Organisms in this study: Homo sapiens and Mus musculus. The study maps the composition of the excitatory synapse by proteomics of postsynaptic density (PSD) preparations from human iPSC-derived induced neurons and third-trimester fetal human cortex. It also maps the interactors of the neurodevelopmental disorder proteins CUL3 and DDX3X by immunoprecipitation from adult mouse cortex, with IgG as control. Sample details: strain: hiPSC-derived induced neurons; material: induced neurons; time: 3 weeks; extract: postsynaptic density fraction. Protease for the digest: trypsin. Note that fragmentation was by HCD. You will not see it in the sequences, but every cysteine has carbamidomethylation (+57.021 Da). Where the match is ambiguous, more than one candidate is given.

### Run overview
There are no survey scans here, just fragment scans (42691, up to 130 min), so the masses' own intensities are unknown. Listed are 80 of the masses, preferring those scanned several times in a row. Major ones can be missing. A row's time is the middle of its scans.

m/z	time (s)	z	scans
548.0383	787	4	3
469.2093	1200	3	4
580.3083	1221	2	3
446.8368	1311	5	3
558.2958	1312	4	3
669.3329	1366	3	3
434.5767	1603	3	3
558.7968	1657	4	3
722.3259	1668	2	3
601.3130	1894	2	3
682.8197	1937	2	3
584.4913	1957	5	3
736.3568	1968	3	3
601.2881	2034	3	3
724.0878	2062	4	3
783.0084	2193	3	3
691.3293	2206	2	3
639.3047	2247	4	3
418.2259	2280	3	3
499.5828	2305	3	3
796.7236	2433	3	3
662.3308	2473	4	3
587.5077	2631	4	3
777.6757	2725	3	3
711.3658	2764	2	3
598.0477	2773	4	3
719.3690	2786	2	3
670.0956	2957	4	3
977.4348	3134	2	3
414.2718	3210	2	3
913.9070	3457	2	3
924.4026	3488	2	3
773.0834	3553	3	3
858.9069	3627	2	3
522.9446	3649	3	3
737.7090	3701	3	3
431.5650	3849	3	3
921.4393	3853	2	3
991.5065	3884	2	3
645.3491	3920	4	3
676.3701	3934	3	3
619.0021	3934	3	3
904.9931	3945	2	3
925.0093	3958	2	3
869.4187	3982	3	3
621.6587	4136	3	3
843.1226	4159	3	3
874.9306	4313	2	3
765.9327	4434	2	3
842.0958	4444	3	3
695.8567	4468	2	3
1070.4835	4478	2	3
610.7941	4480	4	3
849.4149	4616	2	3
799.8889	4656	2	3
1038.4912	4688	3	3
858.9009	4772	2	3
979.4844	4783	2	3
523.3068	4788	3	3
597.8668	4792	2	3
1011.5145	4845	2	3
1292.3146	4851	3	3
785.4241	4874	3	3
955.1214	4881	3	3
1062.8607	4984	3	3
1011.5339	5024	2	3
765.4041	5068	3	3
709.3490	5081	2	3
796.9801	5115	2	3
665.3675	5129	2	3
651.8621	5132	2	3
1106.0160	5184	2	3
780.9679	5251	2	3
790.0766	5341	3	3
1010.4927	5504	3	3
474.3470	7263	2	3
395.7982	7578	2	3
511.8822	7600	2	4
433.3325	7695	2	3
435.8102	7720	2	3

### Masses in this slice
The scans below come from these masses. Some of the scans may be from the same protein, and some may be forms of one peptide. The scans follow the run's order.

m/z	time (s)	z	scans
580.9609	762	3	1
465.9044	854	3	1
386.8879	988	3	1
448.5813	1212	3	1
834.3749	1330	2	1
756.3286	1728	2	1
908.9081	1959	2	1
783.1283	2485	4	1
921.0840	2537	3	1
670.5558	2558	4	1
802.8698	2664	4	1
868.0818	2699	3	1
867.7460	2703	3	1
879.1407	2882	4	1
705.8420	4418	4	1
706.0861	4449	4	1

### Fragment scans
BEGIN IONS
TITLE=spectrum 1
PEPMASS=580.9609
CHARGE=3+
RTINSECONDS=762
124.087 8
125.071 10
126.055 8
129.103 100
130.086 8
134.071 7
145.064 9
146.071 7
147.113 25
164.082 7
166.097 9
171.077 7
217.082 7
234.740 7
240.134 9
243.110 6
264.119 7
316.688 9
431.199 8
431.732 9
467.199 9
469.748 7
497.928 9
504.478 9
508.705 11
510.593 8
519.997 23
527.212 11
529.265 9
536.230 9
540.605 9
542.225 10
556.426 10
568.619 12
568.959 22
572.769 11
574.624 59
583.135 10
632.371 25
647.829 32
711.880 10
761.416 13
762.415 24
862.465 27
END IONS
Peptide: ESTKTETTTEIRSEK at M+1, 0.99
Peaks accounted for: y1-H2O (129.10) | y1-NH3 (130.09) | y1 (147.11) | b2 (217.08) | y5++ (316.69) | b8-NH3++ (431.20) | y7++ (431.73) | b5-H2O (529.27) | parent-H2O+++ (574.62) | y5 (632.37) | y11++ (647.83) | y12++ (711.88) | y6 (761.42) | y6 iso1 (762.42) | y7 (862.47)

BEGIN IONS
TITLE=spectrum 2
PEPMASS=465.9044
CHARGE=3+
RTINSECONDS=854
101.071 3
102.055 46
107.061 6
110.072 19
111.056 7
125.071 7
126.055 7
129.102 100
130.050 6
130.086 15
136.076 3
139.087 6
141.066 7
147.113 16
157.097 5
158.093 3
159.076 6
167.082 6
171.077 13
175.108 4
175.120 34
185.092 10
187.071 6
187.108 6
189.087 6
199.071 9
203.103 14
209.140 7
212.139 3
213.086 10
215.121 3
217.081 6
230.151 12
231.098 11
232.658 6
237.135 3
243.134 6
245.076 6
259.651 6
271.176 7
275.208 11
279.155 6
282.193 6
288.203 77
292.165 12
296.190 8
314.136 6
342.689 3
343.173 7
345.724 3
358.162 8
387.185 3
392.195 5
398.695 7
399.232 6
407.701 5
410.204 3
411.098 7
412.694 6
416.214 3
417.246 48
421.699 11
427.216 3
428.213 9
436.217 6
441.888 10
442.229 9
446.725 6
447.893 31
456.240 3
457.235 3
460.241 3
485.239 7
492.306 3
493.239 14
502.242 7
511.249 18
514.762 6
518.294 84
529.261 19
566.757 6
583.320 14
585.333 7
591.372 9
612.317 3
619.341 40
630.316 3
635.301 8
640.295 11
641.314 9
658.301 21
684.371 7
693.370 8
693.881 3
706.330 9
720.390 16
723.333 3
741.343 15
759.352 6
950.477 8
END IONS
Peptide: ESTKTETTTEIR, 0.99
Peaks accounted for: a1 (102.06) | y1-NH3 (158.09) | y1 (175.12) | a2 (189.09) | b2-H2O (199.07) | b2 (217.08) | y4++ (259.65) | y2-NH3 (271.18) | y2 (288.20) | y3-H2O (399.23) | y7-H2O++ (416.21) | y3 (417.25) | b4-H2O (428.21) | int. TKTE (460.24) | y4 (518.29) | b5-H2O (529.26) | y5 (619.34) | b6-H2O (658.30) | y6 (720.39) | b7-H2O (759.35) | y8 (950.48)

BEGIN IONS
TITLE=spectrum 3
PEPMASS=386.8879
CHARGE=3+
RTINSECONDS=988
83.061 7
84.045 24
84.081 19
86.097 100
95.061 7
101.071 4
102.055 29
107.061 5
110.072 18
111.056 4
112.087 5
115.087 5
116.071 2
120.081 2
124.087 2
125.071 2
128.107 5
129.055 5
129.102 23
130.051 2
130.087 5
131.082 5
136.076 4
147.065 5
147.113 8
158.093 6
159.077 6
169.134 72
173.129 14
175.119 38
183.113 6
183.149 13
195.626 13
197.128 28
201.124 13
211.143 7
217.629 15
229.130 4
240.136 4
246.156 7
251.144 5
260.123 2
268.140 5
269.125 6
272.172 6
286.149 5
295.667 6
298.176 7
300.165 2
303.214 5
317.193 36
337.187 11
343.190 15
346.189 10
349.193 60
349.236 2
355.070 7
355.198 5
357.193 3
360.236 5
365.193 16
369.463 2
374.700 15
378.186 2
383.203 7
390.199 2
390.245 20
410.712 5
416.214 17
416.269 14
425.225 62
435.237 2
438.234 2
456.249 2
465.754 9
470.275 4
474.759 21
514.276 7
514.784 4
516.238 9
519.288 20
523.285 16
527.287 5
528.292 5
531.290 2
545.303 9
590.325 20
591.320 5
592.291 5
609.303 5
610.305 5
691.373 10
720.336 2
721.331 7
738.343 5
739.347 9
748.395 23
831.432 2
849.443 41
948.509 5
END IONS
Peptide: LPVTGTAESKR, 0.99
Peaks accounted for: immonium E-H2O (84.05) | immonium K-NH3 (84.08) | immonium L/I (86.10) | immonium E (102.06) | immonium R-NH3 (112.09) | int. TG-CO (131.08) | y1-NH3 (158.09) | int. TG (159.08) | int. PV-CO (169.13) | int. VT-CO (173.13) | y1 (175.12) | int. VT-H2O (183.11) | a2 (183.15) | y3++ (195.63) | int. PV (197.13) | int. VT (201.12) | b2 (211.14) | y4-H2O++ (251.14) | int. TGT (260.12) | y5++ (295.67) | int. PVT (298.18) | y2 (303.21) | y6-H2O++ (337.19) | y6++ (346.19) | y10+++ (349.19) | int. PVTG (355.20) | y7++ (374.70) | y3 (390.25) | int. AESK (416.21) | y8++ (425.23) | y9-H2O++ (465.75) | y9++ (474.76) | y10-H2O++ (514.28) | y4 (519.29) | y10++ (523.29) | y5 (590.33) | y6 (691.37) | y7 (748.40) | y8-H2O (831.43) | y8 (849.44) | y9 (948.51)

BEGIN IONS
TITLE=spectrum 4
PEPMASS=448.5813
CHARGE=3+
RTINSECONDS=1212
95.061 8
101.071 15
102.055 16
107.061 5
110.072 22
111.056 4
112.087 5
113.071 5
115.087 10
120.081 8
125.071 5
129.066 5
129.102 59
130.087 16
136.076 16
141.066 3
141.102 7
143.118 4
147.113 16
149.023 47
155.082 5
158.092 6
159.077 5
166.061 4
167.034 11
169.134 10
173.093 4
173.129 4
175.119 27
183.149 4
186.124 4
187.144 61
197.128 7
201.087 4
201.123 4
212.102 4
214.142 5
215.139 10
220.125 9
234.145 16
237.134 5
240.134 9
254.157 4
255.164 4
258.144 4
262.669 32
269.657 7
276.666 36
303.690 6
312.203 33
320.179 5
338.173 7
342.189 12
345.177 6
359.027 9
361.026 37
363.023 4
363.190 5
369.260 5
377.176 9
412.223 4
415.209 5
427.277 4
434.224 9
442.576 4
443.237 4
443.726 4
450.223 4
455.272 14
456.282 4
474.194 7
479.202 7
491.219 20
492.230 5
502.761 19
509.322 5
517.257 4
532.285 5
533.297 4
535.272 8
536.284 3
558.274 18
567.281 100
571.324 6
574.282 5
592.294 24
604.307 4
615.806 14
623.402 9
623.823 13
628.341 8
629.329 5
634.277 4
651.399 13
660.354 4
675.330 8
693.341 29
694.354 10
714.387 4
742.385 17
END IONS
Peptide: GQRLPVTGTAESK, 0.99
Peaks accounted for: immonium Q (101.07) | immonium E (102.06) | immonium R-NH3 (112.09) | y1-H2O (129.10) | y1-NH3 (130.09) | y1 (147.11) | a2 (158.09) | y3-H2O++ (173.09) | y2 (234.15) | int. VTG-H2O (240.13) | int. VTG (258.14) | b5++ (276.67) | y7-H2O++ (338.17) | b3 (342.19) | y3-H2O (345.18) | y3 (363.19) | a4 (427.28) | y4 (434.22) | parent-H2O+++ (442.58) | b4 (455.27) | y5-H2O (517.26) | y5 (535.27) | y6-H2O (574.28) | y6 (592.29) | a6 (623.40) | b6 (651.40) | y7-H2O (675.33) | y7 (693.34)
Likely also present: RLVSDGNINSDR [z=3] - y1 (175.12) | b3 (369.26) | y3 (377.18) | y4 (491.22) | b5 (571.32) | y5 (604.31) | b6 (628.34) | b7 (742.39)

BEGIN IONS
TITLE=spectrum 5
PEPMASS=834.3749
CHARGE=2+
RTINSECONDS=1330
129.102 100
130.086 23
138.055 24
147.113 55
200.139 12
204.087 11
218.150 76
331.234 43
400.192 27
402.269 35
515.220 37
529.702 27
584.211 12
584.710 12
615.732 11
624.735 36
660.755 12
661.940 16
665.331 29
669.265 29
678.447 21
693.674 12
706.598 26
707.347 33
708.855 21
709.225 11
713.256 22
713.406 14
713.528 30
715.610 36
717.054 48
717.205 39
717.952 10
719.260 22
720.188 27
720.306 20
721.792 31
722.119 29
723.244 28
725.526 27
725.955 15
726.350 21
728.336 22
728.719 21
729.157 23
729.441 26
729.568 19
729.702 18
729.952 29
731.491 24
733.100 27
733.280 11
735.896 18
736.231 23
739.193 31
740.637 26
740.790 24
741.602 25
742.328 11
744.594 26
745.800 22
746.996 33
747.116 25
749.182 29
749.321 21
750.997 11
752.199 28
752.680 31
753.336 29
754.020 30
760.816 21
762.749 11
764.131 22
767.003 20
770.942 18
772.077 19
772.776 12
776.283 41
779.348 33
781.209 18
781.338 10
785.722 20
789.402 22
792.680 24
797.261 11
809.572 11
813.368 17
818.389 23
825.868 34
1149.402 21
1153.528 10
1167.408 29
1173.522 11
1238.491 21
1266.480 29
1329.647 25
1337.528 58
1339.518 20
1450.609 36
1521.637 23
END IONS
Peptide: RQDDCTGSCSVALAK, 0.90
Peaks accounted for: y1-H2O (129.10) | y1-NH3 (130.09) | y1 (147.11) | y2-H2O (200.14) | y2 (218.15) | y3 (331.23) | b3 (400.19) | y4 (402.27) | b4 (515.22) | b10++ (584.21) | b10++ iso1 (584.71) | b11-H2O++ (624.74) | b12-NH3++ (660.76) | b12++ (669.27) | parent-NH3++ (825.87) | b10-H2O (1149.40) | y11 (1153.53) | b10 (1167.41) | a11 (1238.49) | b11 (1266.48) | b12 (1337.53) | b13 (1450.61) | b14 (1521.64)

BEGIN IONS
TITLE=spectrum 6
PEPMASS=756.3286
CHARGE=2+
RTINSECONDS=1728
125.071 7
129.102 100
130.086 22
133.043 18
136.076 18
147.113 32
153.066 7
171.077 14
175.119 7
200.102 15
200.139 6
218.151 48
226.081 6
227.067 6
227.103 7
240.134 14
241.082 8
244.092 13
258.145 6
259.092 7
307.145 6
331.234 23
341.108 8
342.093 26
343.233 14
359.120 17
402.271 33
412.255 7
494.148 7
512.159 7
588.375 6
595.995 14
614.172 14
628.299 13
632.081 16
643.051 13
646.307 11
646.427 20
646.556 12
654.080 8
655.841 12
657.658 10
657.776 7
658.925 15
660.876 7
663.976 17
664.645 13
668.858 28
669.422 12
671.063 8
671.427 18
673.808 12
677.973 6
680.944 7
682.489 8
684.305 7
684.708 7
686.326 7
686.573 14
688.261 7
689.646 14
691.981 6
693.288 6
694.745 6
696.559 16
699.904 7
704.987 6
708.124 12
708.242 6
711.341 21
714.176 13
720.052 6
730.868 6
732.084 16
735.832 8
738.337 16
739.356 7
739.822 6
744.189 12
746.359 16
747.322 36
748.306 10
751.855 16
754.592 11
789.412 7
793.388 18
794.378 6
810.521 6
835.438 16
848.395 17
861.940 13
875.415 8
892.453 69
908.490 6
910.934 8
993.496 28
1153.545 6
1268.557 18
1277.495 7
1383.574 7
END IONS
Compared with scan 5, this peptide measures about 156.09 Da lighter. Recurring here: scan 5's y1, y2, y3, y4 and y11. Moved by the same mass: scan 5's b3 to 244.09 (b2 here), b4 to 359.12 (b3 here).
Peptide: QDDCTGSCSVALAK, 0.99
Peaks accounted for: y1-H2O (129.10) | y1-NH3 (130.09) | immonium C(cam) (133.04) | y1 (147.11) | y2-H2O (200.14) | y2 (218.15) | b2-H2O (226.08) | b2-NH3 (227.07) | int. SVA-H2O (240.13) | b2 (244.09) | int. SVA (258.15) | y3 (331.23) | b3-H2O (341.11) | b3-NH3 (342.09) | b3 (359.12) | y4 (402.27) | y6 (588.38) | parent-H2O++ (747.32) | y8 (835.44) | y9-NH3 (875.42) | y9 (892.45) | y10 (993.50) | y11 (1153.55) | y12 (1268.56) | b12-NH3 (1277.50) | y13 (1383.57)

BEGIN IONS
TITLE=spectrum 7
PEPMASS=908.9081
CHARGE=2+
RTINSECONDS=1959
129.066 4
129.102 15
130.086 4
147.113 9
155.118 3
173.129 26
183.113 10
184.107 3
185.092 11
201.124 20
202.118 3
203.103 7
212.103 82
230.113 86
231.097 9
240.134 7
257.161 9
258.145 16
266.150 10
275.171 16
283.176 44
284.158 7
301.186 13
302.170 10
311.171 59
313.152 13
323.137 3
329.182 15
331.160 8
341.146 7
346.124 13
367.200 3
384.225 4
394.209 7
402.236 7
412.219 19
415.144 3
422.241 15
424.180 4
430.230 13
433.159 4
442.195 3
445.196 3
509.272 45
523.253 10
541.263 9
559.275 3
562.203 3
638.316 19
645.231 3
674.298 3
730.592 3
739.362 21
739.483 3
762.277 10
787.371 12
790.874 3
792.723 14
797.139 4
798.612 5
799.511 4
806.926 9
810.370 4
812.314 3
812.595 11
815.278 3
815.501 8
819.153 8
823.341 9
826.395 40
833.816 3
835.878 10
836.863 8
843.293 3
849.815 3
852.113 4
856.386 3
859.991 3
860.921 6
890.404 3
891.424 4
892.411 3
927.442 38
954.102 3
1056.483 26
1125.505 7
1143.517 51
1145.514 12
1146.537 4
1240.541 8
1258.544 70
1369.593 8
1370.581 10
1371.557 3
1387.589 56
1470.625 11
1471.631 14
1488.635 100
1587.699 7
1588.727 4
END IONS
Peptide: GATVTEDSETSTESFQK, 0.99
Peaks accounted for: b2 (129.07) | y1-H2O (129.10) | y1-NH3 (130.09) | y1 (147.11) | int. TV-CO (173.13) | int. TV-H2O (183.11) | int. TV (201.12) | a3 (202.12) | int. TE-CO (203.10) | b3-H2O (212.10) | b3 (230.11) | int. TE (231.10) | y2-H2O (257.16) | y2-NH3 (258.15) | y2 (275.17) | int. TVT-H2O (284.16) | a4 (301.19) | int. TVT (302.17) | b4-H2O (311.17) | b4 (329.18) | int. TED (346.12) | a5 (402.24) | b5-H2O (412.22) | y3 (422.24) | b5 (430.23) | int. TEDS (433.16) | int. VTED (445.20) | y4 (509.27) | b6-H2O (541.26) | b6 (559.28) | y5 (638.32) | b7 (674.30) | y6 (739.36) | y7 (826.40) | y15-H2O++ (835.88) | y8 (927.44) | y9 (1056.48) | y10-H2O (1125.51) | y10 (1143.52) | y11-H2O (1240.54) | y11 (1258.54) | y12 (1387.59) | y13-H2O (1470.63) | y13-H2O iso1 (1471.63) | y13 (1488.64) | y14 (1587.70)

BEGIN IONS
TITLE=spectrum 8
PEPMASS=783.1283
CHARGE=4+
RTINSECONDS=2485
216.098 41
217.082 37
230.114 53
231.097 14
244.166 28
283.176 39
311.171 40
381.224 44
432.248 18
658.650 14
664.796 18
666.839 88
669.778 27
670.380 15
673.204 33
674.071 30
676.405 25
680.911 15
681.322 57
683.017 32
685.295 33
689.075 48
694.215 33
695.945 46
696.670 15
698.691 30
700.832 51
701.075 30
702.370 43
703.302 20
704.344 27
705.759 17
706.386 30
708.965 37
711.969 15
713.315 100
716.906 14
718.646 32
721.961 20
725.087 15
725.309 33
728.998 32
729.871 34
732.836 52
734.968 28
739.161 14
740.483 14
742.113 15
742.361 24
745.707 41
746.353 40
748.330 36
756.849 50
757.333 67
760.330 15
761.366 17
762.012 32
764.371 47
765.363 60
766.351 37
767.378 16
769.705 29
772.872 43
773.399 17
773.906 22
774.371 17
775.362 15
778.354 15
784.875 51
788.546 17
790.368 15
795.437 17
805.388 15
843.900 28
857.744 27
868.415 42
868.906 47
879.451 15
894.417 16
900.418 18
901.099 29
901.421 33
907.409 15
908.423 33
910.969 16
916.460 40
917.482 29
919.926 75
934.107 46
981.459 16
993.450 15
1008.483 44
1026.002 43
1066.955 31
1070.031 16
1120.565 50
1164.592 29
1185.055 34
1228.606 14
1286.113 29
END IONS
Peptide: GATVTEDSETSTESFQKEATLGSPKDTSPK at M+1, 0.80
Peaks accounted for: b3 (230.11) | y2 (244.17) | b4-H2O (311.17) | y4 (432.25) | y25+++ (900.42) | y17++ (910.97) | y9 (916.46) | y26+++ (934.11) | y19++ (1026.00)

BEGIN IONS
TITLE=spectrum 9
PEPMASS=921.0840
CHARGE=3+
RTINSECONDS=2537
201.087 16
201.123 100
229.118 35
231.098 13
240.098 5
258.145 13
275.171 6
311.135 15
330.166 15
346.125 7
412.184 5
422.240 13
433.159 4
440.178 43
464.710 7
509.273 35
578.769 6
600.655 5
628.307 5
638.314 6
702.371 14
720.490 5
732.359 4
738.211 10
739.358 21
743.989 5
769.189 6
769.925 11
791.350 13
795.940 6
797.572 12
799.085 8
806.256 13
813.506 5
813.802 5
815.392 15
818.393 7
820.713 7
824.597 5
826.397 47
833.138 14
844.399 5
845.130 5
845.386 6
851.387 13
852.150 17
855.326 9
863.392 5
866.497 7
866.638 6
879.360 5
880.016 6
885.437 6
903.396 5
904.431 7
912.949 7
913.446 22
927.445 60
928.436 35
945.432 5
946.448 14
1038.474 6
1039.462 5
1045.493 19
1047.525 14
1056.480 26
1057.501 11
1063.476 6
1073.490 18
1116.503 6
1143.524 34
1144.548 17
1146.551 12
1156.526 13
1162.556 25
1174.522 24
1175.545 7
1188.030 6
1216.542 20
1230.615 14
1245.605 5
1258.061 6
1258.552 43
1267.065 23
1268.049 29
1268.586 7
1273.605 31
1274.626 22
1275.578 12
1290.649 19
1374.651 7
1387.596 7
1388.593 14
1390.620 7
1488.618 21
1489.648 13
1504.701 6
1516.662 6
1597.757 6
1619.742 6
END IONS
Relative to scan 7, the neutral mass is about 944.43 Da heavier. The peaks in common include scan 7's y6, y7, y8, y9, y10, y11, y12 and y13. Moved by the same mass: scan 7's b2 to 1073.49 (b11 here), b3 to 1174.52 (b12 here), b4 to 1273.61 (b13 here), b5 to 1374.65 (b14 here).
Peptide: DITGGSEERGATVTEDSETSTESFQK, 0.99
Peaks accounted for: a2 (201.12) | b2 (229.12) | int. TE (231.10) | y2-NH3 (258.15) | y2 (275.17) | b3 (330.17) | int. SEE (346.13) | y3 (422.24) | int. TEDS (433.16) | b9-NH3++ (464.71) | y4 (509.27) | b12-H2O++ (578.77) | b13-H2O++ (628.31) | y5 (638.31) | y6 (739.36) | y7 (826.40) | y8 (927.45) | b9 (945.43) | y9-H2O (1038.47) | y9-NH3 (1039.46) | a11 (1045.49) | y9 (1056.48) | b11 (1073.49) | y10 (1143.52) | b12-H2O (1156.53) | b12 (1174.52) | y22++ (1188.03) | y23++ (1216.54) | a13 (1245.61) | y24-H2O++ (1258.06) | y11 (1258.55) | y24++ (1267.07) | b13 (1273.61) | b14 (1374.65) | y12 (1387.60) | y13 (1488.62)

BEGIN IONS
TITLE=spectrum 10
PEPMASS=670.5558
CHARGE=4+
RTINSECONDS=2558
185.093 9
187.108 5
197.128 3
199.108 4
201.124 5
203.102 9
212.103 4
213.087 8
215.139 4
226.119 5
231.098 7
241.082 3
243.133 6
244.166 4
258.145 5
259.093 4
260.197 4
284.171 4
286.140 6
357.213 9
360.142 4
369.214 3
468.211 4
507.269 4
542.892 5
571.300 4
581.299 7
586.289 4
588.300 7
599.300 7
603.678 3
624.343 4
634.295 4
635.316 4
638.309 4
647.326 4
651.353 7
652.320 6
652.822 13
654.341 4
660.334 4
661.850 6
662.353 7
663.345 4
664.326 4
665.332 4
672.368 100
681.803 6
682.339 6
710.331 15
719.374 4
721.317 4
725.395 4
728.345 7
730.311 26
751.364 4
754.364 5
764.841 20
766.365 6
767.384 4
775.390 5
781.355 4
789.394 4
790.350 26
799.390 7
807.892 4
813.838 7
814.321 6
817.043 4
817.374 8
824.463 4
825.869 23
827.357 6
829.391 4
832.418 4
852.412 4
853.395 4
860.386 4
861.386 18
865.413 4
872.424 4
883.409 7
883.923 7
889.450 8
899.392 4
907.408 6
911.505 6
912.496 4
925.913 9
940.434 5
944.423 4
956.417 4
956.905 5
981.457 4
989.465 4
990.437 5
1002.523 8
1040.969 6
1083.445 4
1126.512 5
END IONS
Peptide: ETPTGLTEEAACDEGQRTFGSSAHK, 0.99
Peaks accounted for: a2 (203.10) | b2-H2O (213.09) | b2 (231.10) | y2 (284.17) | int. TEE (360.14) | int. PTGL (369.21) | b5-H2O (468.21) | b6-H2O (581.30) | y6 (586.29) | y11++ (588.30) | b6 (599.30) | y12++ (652.82) | b7-H2O (682.34) | y13++ (710.33) | y14-H2O++ (781.36) | y14++ (790.35) | y23+++ (817.04) | y8-NH3 (817.37) | y15++ (825.87) | b8 (829.39) | y16++ (861.39) | y17++ (925.91) | b9-H2O (940.43) | y18++ (990.44) | y19++ (1040.97)

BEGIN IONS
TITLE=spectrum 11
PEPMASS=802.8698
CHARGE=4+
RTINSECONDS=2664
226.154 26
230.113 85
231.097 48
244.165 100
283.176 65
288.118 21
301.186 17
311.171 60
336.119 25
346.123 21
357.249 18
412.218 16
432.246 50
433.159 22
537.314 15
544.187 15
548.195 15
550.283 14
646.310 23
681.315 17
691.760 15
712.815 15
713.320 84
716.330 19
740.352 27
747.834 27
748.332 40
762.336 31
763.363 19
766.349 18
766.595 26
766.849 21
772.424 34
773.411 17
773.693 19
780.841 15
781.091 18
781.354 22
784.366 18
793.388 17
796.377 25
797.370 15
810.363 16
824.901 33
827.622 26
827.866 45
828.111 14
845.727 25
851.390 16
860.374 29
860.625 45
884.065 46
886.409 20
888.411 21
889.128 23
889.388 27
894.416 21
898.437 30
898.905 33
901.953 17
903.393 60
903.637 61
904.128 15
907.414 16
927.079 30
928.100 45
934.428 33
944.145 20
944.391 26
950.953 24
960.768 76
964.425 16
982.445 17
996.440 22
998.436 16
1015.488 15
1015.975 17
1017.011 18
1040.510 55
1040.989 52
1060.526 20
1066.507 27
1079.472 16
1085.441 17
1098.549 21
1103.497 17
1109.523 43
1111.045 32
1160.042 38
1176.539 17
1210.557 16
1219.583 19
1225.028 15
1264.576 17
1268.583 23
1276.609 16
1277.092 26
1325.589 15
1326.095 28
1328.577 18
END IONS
Peptide: GATVTEDSETSTESFQKEATLGS(ph)PKDTSPK, 0.95
Peaks accounted for: y2-H2O (226.15) | b3 (230.11) | y2 (244.17) | b4-H2O (311.17) | int. TED (346.12) | b5-H2O (412.22) | y4 (432.25) | int. TEDS (433.16) | y7 (772.42) | y21+++ (773.69) | y15-H2O++ (824.90) | y23+++ (845.73) | y24+++ (884.07) | y16-H2O++ (898.44) | y25+++ (927.08) | y17++ (950.95) | y26+++ (960.77) | b18++ (964.43) | y9 (996.44) | y18++ (1015.49) | y19-H3PO4++ (1017.01) | y20-H3PO4++ (1060.53) | y10 (1109.52) | y21-H3PO4++ (1111.05) | y21++ (1160.04) | y12-NH3 (1264.58) | y24-H3PO4++ (1276.61) | y24++ (1325.59) | y24++ iso1 (1326.10)

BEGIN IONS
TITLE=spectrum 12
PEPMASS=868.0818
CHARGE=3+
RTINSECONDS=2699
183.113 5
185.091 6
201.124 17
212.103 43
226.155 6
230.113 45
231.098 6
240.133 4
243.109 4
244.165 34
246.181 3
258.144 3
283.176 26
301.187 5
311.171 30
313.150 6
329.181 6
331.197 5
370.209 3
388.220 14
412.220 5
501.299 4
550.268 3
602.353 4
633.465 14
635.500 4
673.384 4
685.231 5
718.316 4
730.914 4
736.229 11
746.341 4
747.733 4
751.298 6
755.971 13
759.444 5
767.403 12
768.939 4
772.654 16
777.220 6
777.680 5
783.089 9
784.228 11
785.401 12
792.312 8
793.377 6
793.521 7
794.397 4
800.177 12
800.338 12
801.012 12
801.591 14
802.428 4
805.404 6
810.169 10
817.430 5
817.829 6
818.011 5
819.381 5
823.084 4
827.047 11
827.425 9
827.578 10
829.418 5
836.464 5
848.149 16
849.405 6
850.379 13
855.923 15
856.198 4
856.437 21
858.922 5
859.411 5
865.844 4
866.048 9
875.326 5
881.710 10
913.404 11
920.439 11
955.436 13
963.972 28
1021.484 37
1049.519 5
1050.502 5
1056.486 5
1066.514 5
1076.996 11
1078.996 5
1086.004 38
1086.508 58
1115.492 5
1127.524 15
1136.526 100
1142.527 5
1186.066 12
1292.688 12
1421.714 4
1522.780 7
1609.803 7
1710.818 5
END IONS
Peptide: GATVTEDSETSTESFQKEATLGSPK at M+2, 0.99
Peaks accounted for: int. TV-H2O (183.11) | int. SP (185.09) | int. TV (201.12) | b3-H2O (212.10) | y2-H2O (226.16) | b3 (230.11) | int. TE (231.10) | int. KE-H2O (240.13) | y2 (244.17) | int. KE (258.14) | a4 (301.19) | b4-H2O (311.17) | b4 (329.18) | y3 (331.20) | y4-H2O (370.21) | y4 (388.22) | b5-H2O (412.22) | y5 (501.30) | y6 (602.35) | y7 (673.38) | y8-NH3 (785.40) | y8 (802.43) | y15++ (805.40) | y16++ (855.92) | y17++ (920.44) | b18-H2O++ (955.44) | y18++ (963.97) | y19++ (1021.48) | y20-H2O++ (1077.00) | y20++ (1086.00) | y20++ iso1 (1086.51) | y21-H2O++ (1127.52) | y21++ (1136.53) | y22++ (1186.07) | y12 (1292.69) | y13 (1421.71) | y14 (1522.78) | y15 (1609.80)

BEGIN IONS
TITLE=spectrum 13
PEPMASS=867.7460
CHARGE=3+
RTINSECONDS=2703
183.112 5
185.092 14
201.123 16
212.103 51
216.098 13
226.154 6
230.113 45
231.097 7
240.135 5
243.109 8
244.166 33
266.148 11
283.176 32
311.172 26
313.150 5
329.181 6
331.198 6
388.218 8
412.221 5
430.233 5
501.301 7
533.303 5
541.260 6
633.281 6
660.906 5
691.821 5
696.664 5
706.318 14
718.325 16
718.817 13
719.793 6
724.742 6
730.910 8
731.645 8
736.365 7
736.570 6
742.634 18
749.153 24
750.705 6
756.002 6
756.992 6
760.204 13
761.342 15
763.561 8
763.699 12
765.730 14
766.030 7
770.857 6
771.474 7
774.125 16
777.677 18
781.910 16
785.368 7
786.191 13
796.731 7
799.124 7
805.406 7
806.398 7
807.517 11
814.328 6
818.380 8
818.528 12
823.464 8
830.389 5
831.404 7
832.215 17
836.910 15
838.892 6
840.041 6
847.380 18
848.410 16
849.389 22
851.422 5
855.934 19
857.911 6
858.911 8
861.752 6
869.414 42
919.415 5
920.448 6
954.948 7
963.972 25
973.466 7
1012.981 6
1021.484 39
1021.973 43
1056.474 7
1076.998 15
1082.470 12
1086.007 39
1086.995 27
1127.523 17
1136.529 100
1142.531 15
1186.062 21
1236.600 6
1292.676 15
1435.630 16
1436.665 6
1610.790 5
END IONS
Peptide: GATVTEDSETSTESFQKEATLGSPK at M+1, 0.99
Peaks accounted for: b3-H2O (212.10) | y2-H2O (226.15) | b3 (230.11) | y2 (244.17) | b4-H2O (311.17) | b4 (329.18) | y3 (331.20) | y4 (388.22) | b5-H2O (412.22) | b5 (430.23) | y5 (501.30) | b6-H2O (541.26) | b8 (761.34) | y15++ (805.41) | y24+++ (848.41) | y16++ (855.93) | parent-NH3+++ (861.75) | y17++ (920.45) | y18-H2O++ (954.95) | y18++ (963.97) | y19-NH3++ (1012.98) | y19++ (1021.48) | y20-H2O++ (1077.00) | y20++ (1086.01) | y21-H2O++ (1127.52) | y21++ (1136.53) | y22++ (1186.06) | y23++ (1236.60) | y12 (1292.68)

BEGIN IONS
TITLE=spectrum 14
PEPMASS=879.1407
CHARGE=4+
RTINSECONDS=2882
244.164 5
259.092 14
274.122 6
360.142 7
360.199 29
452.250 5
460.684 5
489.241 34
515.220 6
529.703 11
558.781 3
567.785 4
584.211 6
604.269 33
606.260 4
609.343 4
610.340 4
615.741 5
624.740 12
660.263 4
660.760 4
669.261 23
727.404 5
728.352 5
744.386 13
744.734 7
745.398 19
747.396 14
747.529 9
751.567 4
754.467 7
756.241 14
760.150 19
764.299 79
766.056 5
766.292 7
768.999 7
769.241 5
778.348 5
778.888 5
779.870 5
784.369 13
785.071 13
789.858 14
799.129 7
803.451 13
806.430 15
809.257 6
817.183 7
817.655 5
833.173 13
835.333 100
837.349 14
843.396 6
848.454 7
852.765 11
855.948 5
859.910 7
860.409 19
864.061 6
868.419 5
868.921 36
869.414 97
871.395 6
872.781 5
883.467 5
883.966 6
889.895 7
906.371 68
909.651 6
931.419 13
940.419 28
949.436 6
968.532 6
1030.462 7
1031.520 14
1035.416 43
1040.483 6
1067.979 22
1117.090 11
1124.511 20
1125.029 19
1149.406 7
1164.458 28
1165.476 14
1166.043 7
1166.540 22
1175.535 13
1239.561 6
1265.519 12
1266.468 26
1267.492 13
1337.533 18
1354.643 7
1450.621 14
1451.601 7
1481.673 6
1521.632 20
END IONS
Peptide: RQDDCTGSCSVALAKETPTGLTEEAACDEGQR at M+1, 0.99
Peaks accounted for: int. EE (259.09) | int. TEE (360.14) | y3 (360.20) | b8++ (460.68) | y4 (489.24) | b4 (515.22) | b10++ (584.21) | y5 (604.27) | b11-H2O++ (624.74) | b12-H2O++ (660.26) | b12-NH3++ (660.76) | b12++ (669.26) | y6 (764.30) | y7 (835.33) | b16++ (889.90) | y8 (906.37) | b17-H2O++ (931.42) | b17++ (940.42) | b19-H2O++ (1030.46) | y9 (1035.42) | b20++ (1067.98) | b21++ (1124.51) | b10-H2O (1149.41) | y10 (1164.46) | b22-H2O++ (1166.04) | b22-NH3++ (1166.54) | b23++ (1239.56) | y11 (1265.52) | b11 (1266.47) | b12 (1337.53) | b13 (1450.62) | b14 (1521.63)

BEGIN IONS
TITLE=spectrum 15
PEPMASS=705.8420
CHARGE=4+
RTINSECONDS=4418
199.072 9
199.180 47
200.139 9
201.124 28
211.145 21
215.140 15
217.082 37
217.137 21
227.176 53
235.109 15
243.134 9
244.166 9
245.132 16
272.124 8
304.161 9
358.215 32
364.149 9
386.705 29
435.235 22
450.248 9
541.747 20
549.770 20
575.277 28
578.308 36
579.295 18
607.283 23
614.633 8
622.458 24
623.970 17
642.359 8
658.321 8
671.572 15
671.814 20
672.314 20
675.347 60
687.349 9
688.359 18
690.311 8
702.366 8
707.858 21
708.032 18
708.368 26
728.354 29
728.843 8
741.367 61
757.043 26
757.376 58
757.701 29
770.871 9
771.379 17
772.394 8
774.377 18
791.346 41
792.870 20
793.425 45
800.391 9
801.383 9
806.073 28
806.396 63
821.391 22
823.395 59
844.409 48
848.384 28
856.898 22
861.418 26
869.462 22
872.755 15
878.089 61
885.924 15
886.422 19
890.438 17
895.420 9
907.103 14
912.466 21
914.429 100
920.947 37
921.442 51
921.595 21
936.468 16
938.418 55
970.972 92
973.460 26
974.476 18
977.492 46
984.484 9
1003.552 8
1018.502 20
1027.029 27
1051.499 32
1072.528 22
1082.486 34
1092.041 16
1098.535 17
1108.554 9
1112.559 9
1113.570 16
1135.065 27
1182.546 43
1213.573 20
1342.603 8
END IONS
Peptide: TSTDFSEVIKQELEDNDKYQQFR, 0.99
Peaks accounted for: b3-H2O (272.12) | int. TDF (364.15) | y6++ (435.24) | y3 (450.25) | y8++ (549.77) | y4 (578.31) | y9++ (607.28) | y10++ (671.81) | y10++ iso1 (672.31) | y11++ (728.35) | y5 (741.37) | y18+++ (757.04) | y18+++ iso1 (757.38) | y12++ (792.87) | y19+++ (806.07) | y20+++ (844.41) | y13-NH3++ (848.38) | y13++ (856.90) | y6 (869.46) | y21+++ (878.09) | y22+++ (907.10) | y14++ (920.95) | y14++ iso1 (921.44) | y15++ (977.49) | y7 (984.48) | y16-NH3++ (1018.50) | y16++ (1027.03) | y8 (1098.54) | b10 (1108.55) | y18++ (1135.07) | y9 (1213.57) | y10 (1342.60)

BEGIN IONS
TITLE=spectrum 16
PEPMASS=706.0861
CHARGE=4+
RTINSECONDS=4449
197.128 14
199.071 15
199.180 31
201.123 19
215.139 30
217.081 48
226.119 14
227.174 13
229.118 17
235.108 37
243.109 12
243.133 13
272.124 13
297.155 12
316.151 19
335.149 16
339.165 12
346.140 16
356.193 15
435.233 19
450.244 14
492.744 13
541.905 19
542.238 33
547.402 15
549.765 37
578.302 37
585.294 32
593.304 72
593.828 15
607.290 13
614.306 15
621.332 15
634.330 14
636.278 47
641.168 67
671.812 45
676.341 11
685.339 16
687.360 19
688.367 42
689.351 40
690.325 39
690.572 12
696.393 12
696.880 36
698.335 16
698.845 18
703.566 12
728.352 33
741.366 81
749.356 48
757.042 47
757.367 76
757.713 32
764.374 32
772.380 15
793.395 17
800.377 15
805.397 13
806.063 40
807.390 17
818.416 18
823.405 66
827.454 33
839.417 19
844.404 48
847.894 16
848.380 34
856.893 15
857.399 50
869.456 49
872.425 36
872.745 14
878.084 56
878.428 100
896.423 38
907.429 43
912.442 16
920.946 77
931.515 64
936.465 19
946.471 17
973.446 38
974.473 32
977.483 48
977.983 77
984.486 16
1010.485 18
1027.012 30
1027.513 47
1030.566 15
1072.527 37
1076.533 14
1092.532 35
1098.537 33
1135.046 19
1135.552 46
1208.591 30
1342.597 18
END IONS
Peptide: TSTDFSEVIKQELEDNDKYQQFR at M+1, 0.80
Peaks accounted for: b3-H2O (272.12) | int. SEV (316.15) | y6++ (435.23) | y3 (450.24) | y7++ (492.74) | y8++ (549.77) | y4 (578.30) | y9++ (607.29) | y14+++ (614.31) | y10++ (671.81) | y11++ (728.35) | y5 (741.37) | y18+++ (757.04) | y19+++ (806.06) | y20+++ (844.40) | y13-H2O++ (847.89) | y13-NH3++ (848.38) | y13++ (856.89) | y13++ iso1 (857.40) | y6 (869.46) | y21+++ (878.08) | y14-NH3++ (912.44) | y14++ (920.95) | y15++ (977.48) | y15++ iso1 (977.98) | y7 (984.49) | y16++ (1027.01) | y16++ iso1 (1027.51) | y8 (1098.54) | y18++ (1135.05) | y18++ iso1 (1135.55) | y19++ (1208.59) | y10 (1342.60)

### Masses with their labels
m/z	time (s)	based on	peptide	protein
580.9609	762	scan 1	ESTKTETTTEIRSEK at M+1	ANK2
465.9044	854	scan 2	ESTKTETTTEIR	ANK2
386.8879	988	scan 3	LPVTGTAESKR	ANK2
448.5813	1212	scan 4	GQRLPVTGTAESK	ANK2
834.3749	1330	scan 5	RQDDCTGSCSVALAK	ANK2
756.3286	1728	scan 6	QDDCTGSCSVALAK	ANK2
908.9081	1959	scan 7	GATVTEDSETSTESFQK	ANK2
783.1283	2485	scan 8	GATVTEDSETSTESFQKEATLGSPKDTSPK at M+1 (uncertain)	ANK2, if the peptide is right
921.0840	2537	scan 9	DITGGSEERGATVTEDSETSTESFQK	ANK2
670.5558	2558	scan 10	ETPTGLTEEAACDEGQRTFGSSAHK	ANK2
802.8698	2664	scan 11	GATVTEDSETSTESFQKEATLGS(ph)PKDTSPK	ANK2
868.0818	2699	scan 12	GATVTEDSETSTESFQKEATLGSPK at M+2	ANK2
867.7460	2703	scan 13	GATVTEDSETSTESFQKEATLGSPK at M+1	ANK2
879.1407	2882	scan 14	RQDDCTGSCSVALAKETPTGLTEEAACDEGQR at M+1	ANK2
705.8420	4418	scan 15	TSTDFSEVIKQELEDNDKYQQFR	ANK2
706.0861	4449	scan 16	TSTDFSEVIKQELEDNDKYQQFR at M+1 (uncertain)	ANK2, if the peptide is right

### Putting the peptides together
- Scans 1, 2, 3, 4, 5, 6, 7, 9, 10, 11, 12, 13, 14 and 15: 13 peptides of Ankyrin-2 (ANK2, Q01484). These scans cover residues 2053-2066, 2132-2154, 2263-2277 and 2284-2362 of its 3957 residues. Scans 8 and 16 may belong here too.